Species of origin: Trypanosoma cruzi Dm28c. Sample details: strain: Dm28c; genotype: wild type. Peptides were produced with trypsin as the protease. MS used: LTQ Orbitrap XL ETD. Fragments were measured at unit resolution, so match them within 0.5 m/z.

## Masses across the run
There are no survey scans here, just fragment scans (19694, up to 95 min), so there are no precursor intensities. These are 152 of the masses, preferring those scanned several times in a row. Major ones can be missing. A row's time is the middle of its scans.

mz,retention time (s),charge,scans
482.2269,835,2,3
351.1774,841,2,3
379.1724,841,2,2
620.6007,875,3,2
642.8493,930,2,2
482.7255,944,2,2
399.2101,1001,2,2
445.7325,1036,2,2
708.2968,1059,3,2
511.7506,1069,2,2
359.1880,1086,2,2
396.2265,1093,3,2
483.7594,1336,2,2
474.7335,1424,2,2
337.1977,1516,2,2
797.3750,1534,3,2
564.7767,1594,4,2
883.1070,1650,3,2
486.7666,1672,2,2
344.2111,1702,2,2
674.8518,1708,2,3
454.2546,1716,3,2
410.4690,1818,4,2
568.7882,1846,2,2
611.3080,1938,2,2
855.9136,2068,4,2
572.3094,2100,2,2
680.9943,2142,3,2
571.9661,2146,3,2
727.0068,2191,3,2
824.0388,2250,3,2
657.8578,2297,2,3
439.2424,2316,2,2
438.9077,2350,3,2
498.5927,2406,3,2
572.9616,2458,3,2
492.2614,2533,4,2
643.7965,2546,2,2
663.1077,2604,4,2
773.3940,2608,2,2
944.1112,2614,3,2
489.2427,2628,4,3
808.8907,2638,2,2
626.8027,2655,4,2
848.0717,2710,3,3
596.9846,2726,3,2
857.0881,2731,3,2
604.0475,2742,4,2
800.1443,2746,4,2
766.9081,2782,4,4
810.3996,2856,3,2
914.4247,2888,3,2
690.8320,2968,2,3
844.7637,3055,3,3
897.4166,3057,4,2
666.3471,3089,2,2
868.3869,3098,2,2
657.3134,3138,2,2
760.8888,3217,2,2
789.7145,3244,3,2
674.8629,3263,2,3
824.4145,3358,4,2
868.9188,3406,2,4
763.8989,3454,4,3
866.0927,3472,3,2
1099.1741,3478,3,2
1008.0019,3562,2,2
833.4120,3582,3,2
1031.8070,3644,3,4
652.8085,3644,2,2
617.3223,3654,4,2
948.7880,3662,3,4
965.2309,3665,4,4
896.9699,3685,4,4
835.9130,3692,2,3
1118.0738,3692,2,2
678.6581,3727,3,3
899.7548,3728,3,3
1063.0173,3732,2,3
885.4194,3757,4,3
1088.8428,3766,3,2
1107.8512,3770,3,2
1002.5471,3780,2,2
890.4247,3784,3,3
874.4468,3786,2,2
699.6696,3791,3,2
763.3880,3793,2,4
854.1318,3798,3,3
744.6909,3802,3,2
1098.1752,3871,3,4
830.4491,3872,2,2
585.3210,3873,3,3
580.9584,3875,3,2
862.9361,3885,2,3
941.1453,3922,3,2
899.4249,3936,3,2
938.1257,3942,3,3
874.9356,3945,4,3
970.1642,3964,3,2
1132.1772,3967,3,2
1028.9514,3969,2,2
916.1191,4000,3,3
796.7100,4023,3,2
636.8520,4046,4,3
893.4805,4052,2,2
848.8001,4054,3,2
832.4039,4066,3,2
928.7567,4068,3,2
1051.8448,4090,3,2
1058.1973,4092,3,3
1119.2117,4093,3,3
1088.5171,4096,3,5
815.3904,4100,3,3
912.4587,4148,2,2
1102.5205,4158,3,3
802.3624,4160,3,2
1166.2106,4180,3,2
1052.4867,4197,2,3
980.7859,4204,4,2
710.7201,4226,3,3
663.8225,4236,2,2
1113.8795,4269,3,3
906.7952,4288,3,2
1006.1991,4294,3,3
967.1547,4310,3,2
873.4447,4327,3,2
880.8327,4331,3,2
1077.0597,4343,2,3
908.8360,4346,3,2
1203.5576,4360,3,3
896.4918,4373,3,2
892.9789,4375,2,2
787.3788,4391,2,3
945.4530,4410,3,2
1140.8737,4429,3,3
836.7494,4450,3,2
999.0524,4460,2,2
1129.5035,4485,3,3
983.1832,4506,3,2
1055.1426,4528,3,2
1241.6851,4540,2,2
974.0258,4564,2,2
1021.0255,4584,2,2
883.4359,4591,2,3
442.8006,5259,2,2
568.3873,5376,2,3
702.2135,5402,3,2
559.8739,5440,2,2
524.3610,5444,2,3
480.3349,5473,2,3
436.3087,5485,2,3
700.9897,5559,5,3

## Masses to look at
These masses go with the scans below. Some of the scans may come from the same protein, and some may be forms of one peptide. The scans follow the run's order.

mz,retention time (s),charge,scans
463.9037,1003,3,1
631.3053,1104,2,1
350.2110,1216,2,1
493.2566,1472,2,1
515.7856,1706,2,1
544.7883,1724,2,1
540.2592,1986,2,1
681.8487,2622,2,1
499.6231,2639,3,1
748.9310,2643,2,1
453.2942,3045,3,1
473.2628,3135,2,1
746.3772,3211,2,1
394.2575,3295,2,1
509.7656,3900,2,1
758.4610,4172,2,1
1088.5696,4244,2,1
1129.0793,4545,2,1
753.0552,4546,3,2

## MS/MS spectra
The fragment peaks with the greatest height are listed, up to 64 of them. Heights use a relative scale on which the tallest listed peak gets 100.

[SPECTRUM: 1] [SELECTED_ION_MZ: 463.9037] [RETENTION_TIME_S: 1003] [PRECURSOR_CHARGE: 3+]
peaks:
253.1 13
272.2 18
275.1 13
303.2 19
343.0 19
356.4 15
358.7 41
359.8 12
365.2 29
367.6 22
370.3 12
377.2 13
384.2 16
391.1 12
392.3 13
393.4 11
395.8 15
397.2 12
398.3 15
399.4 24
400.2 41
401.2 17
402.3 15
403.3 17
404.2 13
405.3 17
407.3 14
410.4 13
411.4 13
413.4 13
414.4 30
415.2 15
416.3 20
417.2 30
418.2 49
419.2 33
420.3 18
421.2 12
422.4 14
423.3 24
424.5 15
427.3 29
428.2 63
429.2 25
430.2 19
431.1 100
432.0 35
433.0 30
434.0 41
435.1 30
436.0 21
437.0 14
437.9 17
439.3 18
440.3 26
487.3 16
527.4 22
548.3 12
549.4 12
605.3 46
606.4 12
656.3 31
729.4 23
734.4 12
Explained peaks: 275.1: y2+ +KK, 548.3: y5+ +GSE, 605.3: y6+ +G, 303.2: y6++, 734.4: y7+ +E, 398.3: b3+ +LRQ, 527.4: b4+ +E, 656.3: b5+ +E, 370.3: a3+, 606.4: y6+ M+1
Putative peptide: LRQEEEGGSEKK 99%

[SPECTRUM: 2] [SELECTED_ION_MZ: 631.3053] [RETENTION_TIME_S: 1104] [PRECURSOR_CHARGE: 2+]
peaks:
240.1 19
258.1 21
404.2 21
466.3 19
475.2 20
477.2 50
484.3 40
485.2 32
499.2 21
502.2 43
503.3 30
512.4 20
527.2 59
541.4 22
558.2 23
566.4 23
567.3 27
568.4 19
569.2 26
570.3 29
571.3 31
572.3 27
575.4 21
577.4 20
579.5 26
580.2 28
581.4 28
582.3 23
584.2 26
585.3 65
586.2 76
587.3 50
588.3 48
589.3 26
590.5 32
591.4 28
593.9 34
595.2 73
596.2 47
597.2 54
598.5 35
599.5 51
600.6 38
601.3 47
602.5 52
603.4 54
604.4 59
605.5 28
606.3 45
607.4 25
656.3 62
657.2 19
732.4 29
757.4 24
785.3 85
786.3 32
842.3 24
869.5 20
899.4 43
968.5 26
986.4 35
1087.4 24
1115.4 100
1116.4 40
Against scan 1, the neutral mass is about 128.09 Da lighter. Recurring here: scan 1's b4+ and b5+. Shifted by that mass: scan 1's y6+ to 477.2 (y5+ here), y7+ to 606.3 (y6+ here).
Explained peaks: 477.2: y5+, 606.3: y6+ +E, 527.2: b4+, 656.3: b5+ +E, 785.3: b6+ +E, 842.3: b7+ +G, 899.4: b8+ +G, 986.4: b9+ +S, 1115.4: b10+ +E, 558.2: b10++, 258.1: y2-H2O+, 968.5: b9-H2O+, 499.2: a4+, 757.4: a6+, 1087.4: a10+, 657.2: b5+ M+1, 786.3: b6+ M+1, 1116.4: b10+ M+1
Putative peptide: LRQEEEGGSEK 99%

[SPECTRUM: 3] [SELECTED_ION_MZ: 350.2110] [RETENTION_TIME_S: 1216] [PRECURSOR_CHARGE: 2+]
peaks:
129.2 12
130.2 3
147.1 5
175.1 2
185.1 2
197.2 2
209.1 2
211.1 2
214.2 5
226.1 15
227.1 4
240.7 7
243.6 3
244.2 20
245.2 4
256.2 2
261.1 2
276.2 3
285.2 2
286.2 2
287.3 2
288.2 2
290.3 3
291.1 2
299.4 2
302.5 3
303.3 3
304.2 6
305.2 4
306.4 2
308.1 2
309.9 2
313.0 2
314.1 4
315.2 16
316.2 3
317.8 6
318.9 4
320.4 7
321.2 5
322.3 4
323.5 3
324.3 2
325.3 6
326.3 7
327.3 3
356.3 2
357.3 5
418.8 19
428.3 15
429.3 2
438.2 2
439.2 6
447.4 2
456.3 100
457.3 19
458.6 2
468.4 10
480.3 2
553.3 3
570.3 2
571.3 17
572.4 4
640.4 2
Explained peaks: none
Putative peptide: not identified

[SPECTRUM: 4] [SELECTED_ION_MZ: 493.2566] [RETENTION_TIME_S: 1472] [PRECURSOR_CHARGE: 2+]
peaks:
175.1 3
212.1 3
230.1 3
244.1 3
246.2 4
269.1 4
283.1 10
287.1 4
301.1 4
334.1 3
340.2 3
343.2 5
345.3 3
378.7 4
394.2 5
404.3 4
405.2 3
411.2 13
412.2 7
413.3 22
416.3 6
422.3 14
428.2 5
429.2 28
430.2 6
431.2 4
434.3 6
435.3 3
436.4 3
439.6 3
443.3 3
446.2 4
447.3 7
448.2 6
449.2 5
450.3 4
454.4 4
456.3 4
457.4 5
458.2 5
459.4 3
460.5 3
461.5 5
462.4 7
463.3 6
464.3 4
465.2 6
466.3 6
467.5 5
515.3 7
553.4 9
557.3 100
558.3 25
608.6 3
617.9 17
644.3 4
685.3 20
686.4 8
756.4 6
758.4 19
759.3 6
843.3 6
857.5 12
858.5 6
Explained peaks: 175.1: y1+ +R, 246.2: y2+ +A, 345.3: y3+ +V, 557.3: y5+ +PD, 685.3: y6+ +Q, 756.4: y7+ +A, 422.3: y8++ +S, 230.1: b3+ +AAS, 301.1: b4+ +A, 429.2: b5+ +Q, 413.3: y8-H2O++, 212.1: b3-H2O+, 283.1: b4-H2O+, 411.2: b5-H2O+, 430.2: b5+ M+1, 558.3: y5+ M+1, 686.4: y6+ M+1
Putative peptide: AASAQPDVAR 99%

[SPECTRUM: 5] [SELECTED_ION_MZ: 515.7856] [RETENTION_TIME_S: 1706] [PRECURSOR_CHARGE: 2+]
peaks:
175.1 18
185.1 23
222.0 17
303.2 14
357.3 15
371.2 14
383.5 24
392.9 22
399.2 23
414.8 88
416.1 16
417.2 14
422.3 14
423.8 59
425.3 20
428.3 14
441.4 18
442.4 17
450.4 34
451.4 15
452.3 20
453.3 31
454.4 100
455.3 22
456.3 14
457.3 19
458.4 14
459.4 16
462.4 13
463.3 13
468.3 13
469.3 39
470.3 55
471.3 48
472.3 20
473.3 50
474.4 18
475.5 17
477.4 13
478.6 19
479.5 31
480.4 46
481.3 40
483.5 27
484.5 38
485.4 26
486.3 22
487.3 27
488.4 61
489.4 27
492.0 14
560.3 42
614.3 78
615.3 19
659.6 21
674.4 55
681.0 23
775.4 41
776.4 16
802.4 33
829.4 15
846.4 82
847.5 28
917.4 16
Explained peaks: 175.1: y1+ +R, 303.2: y2+ +Q, 473.3: y4+ +GL, 560.3: y5+ +S, 674.4: y6+ +N, 775.4: y7+ +T, 846.4: y8+ +A, 423.8: y8++, 917.4: y9+ +A, 459.4: y9++, 185.1: b2+ +IA, 357.3: b4+ +AT, 399.2: y3-NH3+, 474.4: y4+ M+1, 776.4: y7+ M+1, 847.5: y8+ M+1
Putative peptide: IAATNSGLQR 99%

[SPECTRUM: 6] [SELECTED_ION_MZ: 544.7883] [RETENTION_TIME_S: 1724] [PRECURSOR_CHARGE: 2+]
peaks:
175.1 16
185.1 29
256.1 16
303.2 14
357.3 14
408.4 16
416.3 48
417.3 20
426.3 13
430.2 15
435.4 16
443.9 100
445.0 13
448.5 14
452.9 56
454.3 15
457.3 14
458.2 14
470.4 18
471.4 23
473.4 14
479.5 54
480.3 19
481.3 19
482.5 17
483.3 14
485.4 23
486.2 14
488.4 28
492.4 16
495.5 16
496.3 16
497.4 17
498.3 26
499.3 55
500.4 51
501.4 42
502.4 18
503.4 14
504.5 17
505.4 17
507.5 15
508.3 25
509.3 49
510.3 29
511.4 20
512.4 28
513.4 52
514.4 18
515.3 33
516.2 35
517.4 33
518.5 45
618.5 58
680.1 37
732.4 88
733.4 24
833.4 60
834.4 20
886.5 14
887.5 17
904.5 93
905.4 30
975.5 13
Explained peaks: 175.1: y1+ +R, 303.2: y2+ +Q, 416.3: y3+ +L, 618.5: y5+ +SD, 732.4: y6+ +N, 833.4: y7+ +T, 904.5: y8+ +A, 452.9: y8++, 975.5: y9+ +A, 488.4: y9++, 185.1: b2+ +IA, 256.1: b3+ +A, 357.3: b4+ +T, 471.4: b5+ +N, 454.3: b5-NH3+, 886.5: y8-H2O+ or a9+, 733.4: y6+ M+1, 834.4: y7+ M+1, 905.4: y8+ M+1
Putative peptide: IAATNSDLQR 99%

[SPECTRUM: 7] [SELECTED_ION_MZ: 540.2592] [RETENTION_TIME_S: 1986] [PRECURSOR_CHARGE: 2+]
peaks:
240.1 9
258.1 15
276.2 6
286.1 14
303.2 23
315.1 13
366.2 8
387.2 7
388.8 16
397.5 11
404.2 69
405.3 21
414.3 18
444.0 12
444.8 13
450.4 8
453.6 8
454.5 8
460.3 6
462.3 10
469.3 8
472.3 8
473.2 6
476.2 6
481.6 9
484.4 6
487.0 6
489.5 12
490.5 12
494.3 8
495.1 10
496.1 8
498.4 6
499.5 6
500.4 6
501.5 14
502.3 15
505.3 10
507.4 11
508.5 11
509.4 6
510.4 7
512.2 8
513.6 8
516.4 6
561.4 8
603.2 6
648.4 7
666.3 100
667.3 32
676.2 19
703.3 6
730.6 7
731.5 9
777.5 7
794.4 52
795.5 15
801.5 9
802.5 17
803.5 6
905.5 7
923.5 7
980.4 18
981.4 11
Explained peaks: 303.2: y3+ +GAR, 404.2: y4+ +T, 666.3: y6+ +FD, 794.4: y7+ +Q, 923.5: y8+ +E, 462.3: y8++, 980.4: y9+ +G, 286.1: b3+ +VGE, 414.3: b4+ +Q, 561.4: b5+ +F, 676.2: b6+ +D, 387.2: y4-NH3+, 258.1: a3+, 405.3: y4+ M+1, 667.3: y6+ M+1, 795.5: y7+ M+1, 981.4: y9+ M+1
Putative peptide: VGEQFDTGAR 99%

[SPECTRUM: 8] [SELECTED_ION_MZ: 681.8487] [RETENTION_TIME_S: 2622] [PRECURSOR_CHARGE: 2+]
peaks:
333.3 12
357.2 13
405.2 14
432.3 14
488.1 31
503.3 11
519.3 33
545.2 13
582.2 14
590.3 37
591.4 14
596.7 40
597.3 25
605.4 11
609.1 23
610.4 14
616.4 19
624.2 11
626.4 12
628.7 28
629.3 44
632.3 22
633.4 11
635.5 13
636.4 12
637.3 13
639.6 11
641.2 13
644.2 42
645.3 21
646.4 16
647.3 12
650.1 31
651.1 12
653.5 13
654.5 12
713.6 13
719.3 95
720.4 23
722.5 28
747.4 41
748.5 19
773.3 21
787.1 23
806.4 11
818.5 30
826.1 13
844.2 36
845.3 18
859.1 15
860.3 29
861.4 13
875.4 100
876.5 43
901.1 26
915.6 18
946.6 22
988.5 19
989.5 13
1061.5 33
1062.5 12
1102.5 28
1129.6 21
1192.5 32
Explained peaks: 333.3: y3+ +VSK, 432.3: y4+ +V, 519.3: y5+ +S, 590.3: y6+ +A, 719.3: y7+ +E, 818.5: y8+ +V, 875.4: y9+ +G, 946.6: y10+ +A, 1061.5: y11+ +D, 1192.5: y12+ +M, 596.7: y12++, 488.1: b5+, 545.2: b6+ +G, 644.2: b7+ +V, 773.3: b8+ +E, 1129.6: b12+, 591.4: y6+ M+1, 645.3: b7+ M+1, 720.4: y7+ M+1, 876.5: y9+ M+1, 1062.5: y11+ M+1
Putative peptide: AVMDAGVEASVVSK 99%

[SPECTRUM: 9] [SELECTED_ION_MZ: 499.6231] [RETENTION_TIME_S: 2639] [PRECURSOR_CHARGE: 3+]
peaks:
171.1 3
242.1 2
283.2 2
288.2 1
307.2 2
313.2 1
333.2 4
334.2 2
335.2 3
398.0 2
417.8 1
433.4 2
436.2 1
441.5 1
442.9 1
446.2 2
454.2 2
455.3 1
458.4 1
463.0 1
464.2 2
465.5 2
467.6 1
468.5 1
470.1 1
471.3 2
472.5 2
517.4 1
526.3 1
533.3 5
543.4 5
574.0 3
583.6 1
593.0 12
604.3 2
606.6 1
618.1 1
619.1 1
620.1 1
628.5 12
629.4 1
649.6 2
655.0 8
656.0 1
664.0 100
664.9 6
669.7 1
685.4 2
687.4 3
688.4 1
Explained peaks: 533.3: y5+, 543.4: y10++, 593.0: y11++ +V, 628.5: y12++ +A, 664.0: y13++ +A, 171.1: b2+ +AV, 655.0: y13-H2O++, 574.0: b12-H2O++
Putative peptide: AVAAVRPDLASIASR 99%

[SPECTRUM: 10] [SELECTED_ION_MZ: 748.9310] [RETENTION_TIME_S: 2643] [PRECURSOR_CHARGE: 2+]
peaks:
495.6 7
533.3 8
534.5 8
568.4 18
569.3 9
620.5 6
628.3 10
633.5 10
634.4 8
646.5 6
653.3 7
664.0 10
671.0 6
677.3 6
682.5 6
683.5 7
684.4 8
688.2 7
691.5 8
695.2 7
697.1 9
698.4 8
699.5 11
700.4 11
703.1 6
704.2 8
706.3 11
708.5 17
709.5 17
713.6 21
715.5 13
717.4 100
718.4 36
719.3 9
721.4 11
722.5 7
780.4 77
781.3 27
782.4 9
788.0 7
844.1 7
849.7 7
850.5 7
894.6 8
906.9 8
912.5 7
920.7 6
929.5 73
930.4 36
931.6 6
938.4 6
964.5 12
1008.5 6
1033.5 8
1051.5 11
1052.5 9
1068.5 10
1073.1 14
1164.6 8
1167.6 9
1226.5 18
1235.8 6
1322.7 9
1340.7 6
The same neutral mass as scan 9, in a different charge state and at about the same time. The peaks in common include that scan's y5+, y12++ and y13++.
Explained peaks: 533.3: y5+, 717.4: y7+ +LA, 929.5: y9+ +PD, 628.3: y12++ +AVR, 664.0: y13++ +A, 713.6: y14++ +V, 568.4: b6+, 780.4: b8+ +PD, 964.5: b10+ +LA, 1051.5: b11+ +S, 1164.6: b12+ +I, 1235.8: b13+ +A, 1322.7: b14+ +S, 700.4: y7-NH3+, 912.5: y9-NH3+, 1068.5: y10-NH3+, 1167.6: y11-NH3+, 1033.5: b11-H2O+, 718.4: y7+ M+1, 781.3: b8+ M+1, 930.4: y9+ M+1, 1052.5: b11+ M+1
Putative peptide: AVAAVRPDLASIASR 99%

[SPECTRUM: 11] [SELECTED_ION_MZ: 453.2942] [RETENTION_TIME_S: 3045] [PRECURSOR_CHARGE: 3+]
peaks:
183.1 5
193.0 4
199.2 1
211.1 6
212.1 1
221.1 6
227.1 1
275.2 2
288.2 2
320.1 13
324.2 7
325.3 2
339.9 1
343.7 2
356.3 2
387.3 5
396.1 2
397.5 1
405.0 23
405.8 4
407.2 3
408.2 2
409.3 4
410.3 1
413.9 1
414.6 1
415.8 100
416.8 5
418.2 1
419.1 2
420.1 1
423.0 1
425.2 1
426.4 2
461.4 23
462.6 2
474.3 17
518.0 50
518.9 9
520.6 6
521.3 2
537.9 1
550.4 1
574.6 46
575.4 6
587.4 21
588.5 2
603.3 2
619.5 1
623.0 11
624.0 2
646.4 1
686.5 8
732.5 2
Explained peaks: 405.0: y7++, 461.4: y8++ +L, 518.0: y9++ +I, 574.6: y10++ +I, 623.0: y11++ +P, 415.8: y11+++, 211.1: b2+ +IP, 183.1: a2+
Putative peptide: IPIILPPSVRPR 99%

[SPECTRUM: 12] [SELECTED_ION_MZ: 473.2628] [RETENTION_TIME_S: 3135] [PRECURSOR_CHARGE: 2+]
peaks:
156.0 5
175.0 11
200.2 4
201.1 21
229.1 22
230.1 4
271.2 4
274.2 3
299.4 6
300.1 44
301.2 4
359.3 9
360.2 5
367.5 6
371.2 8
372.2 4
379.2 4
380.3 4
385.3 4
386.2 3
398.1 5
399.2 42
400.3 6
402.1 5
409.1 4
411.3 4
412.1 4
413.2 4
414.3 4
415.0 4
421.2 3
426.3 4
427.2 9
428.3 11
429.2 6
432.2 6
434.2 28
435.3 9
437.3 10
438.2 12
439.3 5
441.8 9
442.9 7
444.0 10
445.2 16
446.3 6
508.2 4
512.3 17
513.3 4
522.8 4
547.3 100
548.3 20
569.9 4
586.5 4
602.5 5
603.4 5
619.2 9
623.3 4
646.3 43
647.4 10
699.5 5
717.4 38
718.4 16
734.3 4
Explained peaks: 175.0: y1+ +R, 434.2: y3+ +C[Carbamidomethyl]V, 547.3: y4+ +L, 646.3: y5+ +V, 717.4: y6+ +A, 359.3: y6++, 229.1: b2+ +DL, 300.1: b3+ +A, 399.2: b4+ +V, 512.3: b5+ +L, 201.1: a2+, 371.2: a4+, 400.3: b4+ M+1, 435.3: y3+ M+1, 513.3: b5+ M+1, 548.3: y4+ M+1, 647.4: y5+ M+1, 718.4: y6+ M+1
Putative peptide: DLAVLC[Carbamidomethyl]VR 99%

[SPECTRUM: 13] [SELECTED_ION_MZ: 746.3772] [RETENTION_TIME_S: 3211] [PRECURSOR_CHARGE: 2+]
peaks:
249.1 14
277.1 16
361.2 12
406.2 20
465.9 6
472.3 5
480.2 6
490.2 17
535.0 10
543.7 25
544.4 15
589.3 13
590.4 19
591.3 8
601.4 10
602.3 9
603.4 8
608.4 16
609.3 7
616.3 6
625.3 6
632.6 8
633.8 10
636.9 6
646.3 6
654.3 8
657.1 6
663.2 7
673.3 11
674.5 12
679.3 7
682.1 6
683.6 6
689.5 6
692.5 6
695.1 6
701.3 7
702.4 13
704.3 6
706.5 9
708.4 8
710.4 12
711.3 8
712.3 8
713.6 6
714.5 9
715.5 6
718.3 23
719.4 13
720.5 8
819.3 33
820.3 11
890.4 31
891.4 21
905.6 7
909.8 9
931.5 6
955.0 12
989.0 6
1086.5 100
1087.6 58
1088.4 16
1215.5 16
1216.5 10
Explained peaks: 361.2: y2+ +WR, 490.2: y3+ +E, 589.3: y4+ +V, 718.3: y5+ +E, 819.3: y6+ +T, 890.4: y7+ +A, 1086.5: y9+ +PV, 543.7: y9++, 1215.5: y10+ +E, 608.4: y10++, 277.1: b2+ +LY, 406.2: b3+ +E, 673.3: b6+ +PVA, 472.3: y3-H2O+, 701.3: y5-NH3+, 249.1: a2+, 719.4: y5+ M+1, 820.3: y6+ M+1, 891.4: y7+ M+1, 1087.6: y9+ M+1, 1216.5: y10+ M+1
Putative peptide: LYEPVATEVEWR 99%

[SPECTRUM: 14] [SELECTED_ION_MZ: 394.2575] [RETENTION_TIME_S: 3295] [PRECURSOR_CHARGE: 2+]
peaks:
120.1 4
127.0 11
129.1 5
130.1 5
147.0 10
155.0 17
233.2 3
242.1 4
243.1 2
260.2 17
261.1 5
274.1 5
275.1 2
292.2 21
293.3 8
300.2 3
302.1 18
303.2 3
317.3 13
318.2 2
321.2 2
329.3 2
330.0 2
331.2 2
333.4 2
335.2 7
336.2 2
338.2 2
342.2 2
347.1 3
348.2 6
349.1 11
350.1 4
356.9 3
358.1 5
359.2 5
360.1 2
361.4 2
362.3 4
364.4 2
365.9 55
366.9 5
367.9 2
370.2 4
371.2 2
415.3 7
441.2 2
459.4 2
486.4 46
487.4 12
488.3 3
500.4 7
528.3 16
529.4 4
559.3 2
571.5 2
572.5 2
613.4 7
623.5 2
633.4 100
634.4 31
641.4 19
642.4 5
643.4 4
Explained peaks: 147.0: y1+ +K, 260.2: y2+ +L, 486.4: y4+ +LL, 633.4: y5+ +F, 317.3: y5++, 365.9: y6++ +P, 155.0: b2+ +GP, 302.1: b3+ +F, 415.3: b4+ +L, 528.3: b5+ +L, 641.4: b6+ +L, 129.1: y1-H2O+, 130.1: y1-NH3+, 242.1: y2-H2O+, 127.0: a2+, 274.1: a3+, 613.4: a6+, 120.1: imm. F, 487.4: y4+ M+1, 529.4: b5+ M+1, 634.4: y5+ M+1, 642.4: b6+ M+1
Putative peptide: GPFLLLK 99%

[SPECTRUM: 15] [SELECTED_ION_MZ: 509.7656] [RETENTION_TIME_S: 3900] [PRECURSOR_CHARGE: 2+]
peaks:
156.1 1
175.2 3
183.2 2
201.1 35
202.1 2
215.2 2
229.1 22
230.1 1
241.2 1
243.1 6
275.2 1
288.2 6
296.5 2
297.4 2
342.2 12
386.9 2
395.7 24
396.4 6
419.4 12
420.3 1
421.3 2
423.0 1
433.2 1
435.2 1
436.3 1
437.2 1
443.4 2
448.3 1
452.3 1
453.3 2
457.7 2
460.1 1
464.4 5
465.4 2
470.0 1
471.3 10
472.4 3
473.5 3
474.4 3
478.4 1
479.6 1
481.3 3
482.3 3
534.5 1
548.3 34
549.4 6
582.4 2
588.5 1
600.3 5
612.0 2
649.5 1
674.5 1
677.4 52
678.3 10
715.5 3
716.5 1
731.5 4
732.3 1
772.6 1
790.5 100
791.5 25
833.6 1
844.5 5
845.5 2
Explained peaks: 175.2: y1+ +R, 288.2: y2+ +L, 419.4: y3+ +M, 548.3: y4+ +E, 677.4: y5+ +E, 790.5: y6+ +L, 395.7: y6++, 229.1: b2+ +DI, 342.2: b3+ +L, 471.3: b4+ +E, 600.3: b5+ +E, 731.5: b6+ +M, 844.5: b7+ +L, 582.4: b5-H2O+, 201.1: a2+, 420.3: y3+ M+1, 472.4: b4+ M+1, 549.4: y4+ M+1, 678.3: y5+ M+1, 732.3: b6+ M+1, 791.5: y6+ M+1, 845.5: b7+ M+1
Putative peptide: DILEEMLR 99%

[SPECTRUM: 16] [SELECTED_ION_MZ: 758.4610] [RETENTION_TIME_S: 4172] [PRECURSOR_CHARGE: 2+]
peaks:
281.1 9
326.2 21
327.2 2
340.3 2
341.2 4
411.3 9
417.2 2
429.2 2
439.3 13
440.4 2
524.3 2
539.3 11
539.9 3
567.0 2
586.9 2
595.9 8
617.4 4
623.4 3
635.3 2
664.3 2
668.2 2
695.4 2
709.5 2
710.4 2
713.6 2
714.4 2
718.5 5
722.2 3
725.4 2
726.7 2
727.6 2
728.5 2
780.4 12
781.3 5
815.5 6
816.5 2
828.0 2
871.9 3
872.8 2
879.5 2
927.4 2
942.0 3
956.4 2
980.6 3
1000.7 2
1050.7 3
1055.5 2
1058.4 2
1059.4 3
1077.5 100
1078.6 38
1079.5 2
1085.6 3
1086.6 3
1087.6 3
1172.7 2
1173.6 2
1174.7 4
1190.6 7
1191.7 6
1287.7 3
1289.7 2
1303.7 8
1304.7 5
Explained peaks: 417.2: y3+ +LER, 617.4: y5+ +TV, 780.4: y6+ +Y, 879.5: y7+ +V, 980.6: y8+ +T, 1077.5: y9+ +P, 539.3: y9++, 1190.6: y10+ +L, 595.9: y10++, 1303.7: y11+ +L, 326.2: b3+ +VIL, 439.3: b4+ +L, 1059.4: y9-H2O+, 1173.6: y10-NH3+, 718.5: b7-H2O+, 411.3: a4+, 781.3: y6+ M+1, 1078.6: y9+ M+1, 1191.7: y10+ M+1, 1304.7: y11+ M+1
Putative peptide: VILLPTVYTVLER 99%

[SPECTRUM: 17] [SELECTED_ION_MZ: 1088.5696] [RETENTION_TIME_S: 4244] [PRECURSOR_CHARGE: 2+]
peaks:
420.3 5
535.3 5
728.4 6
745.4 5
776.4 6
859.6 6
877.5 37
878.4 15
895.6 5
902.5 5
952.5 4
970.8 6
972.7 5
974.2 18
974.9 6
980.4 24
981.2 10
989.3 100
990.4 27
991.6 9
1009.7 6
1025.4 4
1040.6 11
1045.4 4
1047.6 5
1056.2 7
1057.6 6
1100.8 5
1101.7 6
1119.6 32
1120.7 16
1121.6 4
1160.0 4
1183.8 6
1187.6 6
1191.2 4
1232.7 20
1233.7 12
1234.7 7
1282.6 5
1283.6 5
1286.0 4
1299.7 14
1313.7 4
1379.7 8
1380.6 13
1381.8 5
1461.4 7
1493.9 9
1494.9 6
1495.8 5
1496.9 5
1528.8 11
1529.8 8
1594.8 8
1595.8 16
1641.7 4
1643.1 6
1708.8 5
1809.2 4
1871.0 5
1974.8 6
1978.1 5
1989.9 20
Explained peaks: 420.3: y3+ +IC[Carbamidomethyl]K, 535.3: y4+ +D, 776.4: y6+ +QL, 877.5: y7+ +T, 1119.6: y9+ +EI, 1232.7: y10+ +I, 1379.7: y11+ +F, 1493.9: y12+ +N, 1594.8: y13+ +T, 989.3: y17++, 1057.6: b10+, 1299.7: b12+ +EI, 1528.8: b14+ +TQ, 1641.7: b15+ +L, 972.7: y8-H2O+, 1101.7: y9-H2O+, 1040.6: b10-NH3+, 1282.6: b12-NH3+, 878.4: y7+ M+1, 1120.7: y9+ M+1, 1233.7: y10+ M+1, 1283.6: b12-NH3+ M+1, 1494.9: y12+ M+1, 1529.8: b14+ M+1
Putative peptide: AQPATLTNFIEITQLDIC[Carbamidomethyl]K 99%

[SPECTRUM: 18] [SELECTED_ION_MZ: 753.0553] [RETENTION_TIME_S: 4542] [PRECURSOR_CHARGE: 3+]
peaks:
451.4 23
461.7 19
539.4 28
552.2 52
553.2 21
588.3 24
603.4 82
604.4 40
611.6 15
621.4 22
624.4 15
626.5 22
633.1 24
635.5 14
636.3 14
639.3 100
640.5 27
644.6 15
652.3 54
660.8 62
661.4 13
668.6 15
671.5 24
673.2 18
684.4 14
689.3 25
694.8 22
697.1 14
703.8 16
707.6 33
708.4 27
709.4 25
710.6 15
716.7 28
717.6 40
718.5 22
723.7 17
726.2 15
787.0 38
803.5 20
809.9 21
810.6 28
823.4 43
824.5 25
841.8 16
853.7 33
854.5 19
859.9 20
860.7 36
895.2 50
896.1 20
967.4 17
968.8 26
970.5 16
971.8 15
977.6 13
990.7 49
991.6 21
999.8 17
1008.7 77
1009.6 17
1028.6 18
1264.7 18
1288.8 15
Explained peaks: 451.4: y3+ +FER, 552.2: y4+ +T, 639.3: y5+ +S, 823.4: y7+ +AL, 970.5: y8+ +F, 624.4: y10++ +NY, 803.5: y14++, 859.9: y15++ +L, 1008.7: y18++ +PAE, 539.4: b6+, 652.3: b7+ +L, 809.9: b16++, 853.7: b17++ +S, 977.6: b19++ +TF, 635.5: b13-H2O++, 895.2: b18-H2O++, 553.2: y4+ M+1, 640.5: y5+ M+1, 824.5: y7+ M+1
Putative peptide: GLAPAELGSTLNYFALSTFER 99%

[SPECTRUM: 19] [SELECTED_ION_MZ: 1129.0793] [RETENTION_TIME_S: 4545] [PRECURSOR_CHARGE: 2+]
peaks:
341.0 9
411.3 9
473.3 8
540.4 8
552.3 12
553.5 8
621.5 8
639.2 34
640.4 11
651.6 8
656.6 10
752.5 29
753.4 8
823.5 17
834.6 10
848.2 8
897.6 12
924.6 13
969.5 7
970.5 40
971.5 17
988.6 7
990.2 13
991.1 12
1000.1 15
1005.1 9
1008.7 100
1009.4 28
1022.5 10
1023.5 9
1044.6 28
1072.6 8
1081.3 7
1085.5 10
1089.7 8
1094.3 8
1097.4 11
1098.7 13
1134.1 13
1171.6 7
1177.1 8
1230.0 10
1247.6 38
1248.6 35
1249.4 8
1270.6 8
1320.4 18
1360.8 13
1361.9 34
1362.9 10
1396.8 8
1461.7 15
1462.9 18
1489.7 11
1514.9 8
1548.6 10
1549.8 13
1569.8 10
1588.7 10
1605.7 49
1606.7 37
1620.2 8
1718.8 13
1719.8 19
The same neutral mass as scan 18, in a different charge state and at about the same time. The peaks in common include scan 18's y4+, y5+, y7+, y8+ and y18++.
Explained peaks: 552.3: y4+, 639.2: y5+ +S, 752.5: y6+ +L, 823.5: y7+ +A, 970.5: y8+ +F, 1247.6: y10+ +NY, 1360.8: y11+ +L, 1461.7: y12+ +T, 1548.6: y13+ +S, 1605.7: y14+ +G, 1718.8: y15+ +L, 924.6: y16++ +E, 1008.7: y18++ +PA, 897.6: b10+, 621.5: y5-H2O+, 1588.7: y14-NH3+, 1270.6: b13-NH3+, 640.4: y5+ M+1, 753.4: y6+ M+1, 971.5: y8+ M+1, 1248.6: y10+ M+1, 1606.7: y14+ M+1
Putative peptide: GLAPAELGSTLNYFALSTFER 99%

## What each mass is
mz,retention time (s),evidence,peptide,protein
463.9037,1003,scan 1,LRQEEEGGSEKK,CS domain-containing protein (V5BCV7)
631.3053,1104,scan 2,LRQEEEGGSEK,CS domain-containing protein (V5BCV7)
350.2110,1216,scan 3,no label,-
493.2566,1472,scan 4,AASAQPDVAR,CS domain-containing protein (V5BCV7)
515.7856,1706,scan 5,IAATNSGLQR,a variant or close relative of CS domain-containing protein (V5BCV7)
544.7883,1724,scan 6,IAATNSDLQR,CS domain-containing protein (V5BCV7)
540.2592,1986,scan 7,VGEQFDTGAR,CS domain-containing protein (V5BCV7)
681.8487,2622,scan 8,AVMDAGVEASVVSK,Large ribosomal subunit protein eL28 (O00822)
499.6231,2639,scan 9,AVAAVRPDLASIASR,Large ribosomal subunit protein eL28 (O00822)
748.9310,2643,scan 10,AVAAVRPDLASIASR,Large ribosomal subunit protein eL28 (O00822)
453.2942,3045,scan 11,IPIILPPSVRPR,CS domain-containing protein (V5BCV7)
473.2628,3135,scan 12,DLAVLC[Carbamidomethyl]VR,CS domain-containing protein (V5BCV7)
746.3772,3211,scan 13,LYEPVATEVEWR,CS domain-containing protein (V5BCV7)
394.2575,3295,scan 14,GPFLLLK,CS domain-containing protein (V5BCV7)
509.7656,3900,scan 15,DILEEMLR,CS domain-containing protein (V5BCV7)
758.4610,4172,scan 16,VILLPTVYTVLER,CS domain-containing protein (V5BCV7)
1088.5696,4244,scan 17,AQPATLTNFIEITQLDIC[Carbamidomethyl]K,CS domain-containing protein (V5BCV7)
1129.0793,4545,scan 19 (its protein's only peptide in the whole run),GLAPAELGSTLNYFALSTFER,SET domain-containing protein (V5BDU9) (rests on one peptide)
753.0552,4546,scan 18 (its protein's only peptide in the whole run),GLAPAELGSTLNYFALSTFER,SET domain-containing protein (V5BDU9) (rests on one peptide)

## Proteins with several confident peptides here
- Scans 1, 2, 4, 5, 6, 7, 11, 12, 13, 14, 15, 16 and 17: 13 peptides of CS domain-containing protein (TCDM_10116, V5BCV7) or of its close relatives.
- Scans 8, 9 and 10: 2 peptides of Large ribosomal subunit protein eL28 (O00822). These scans cover residues 80-108 of its 146 residues.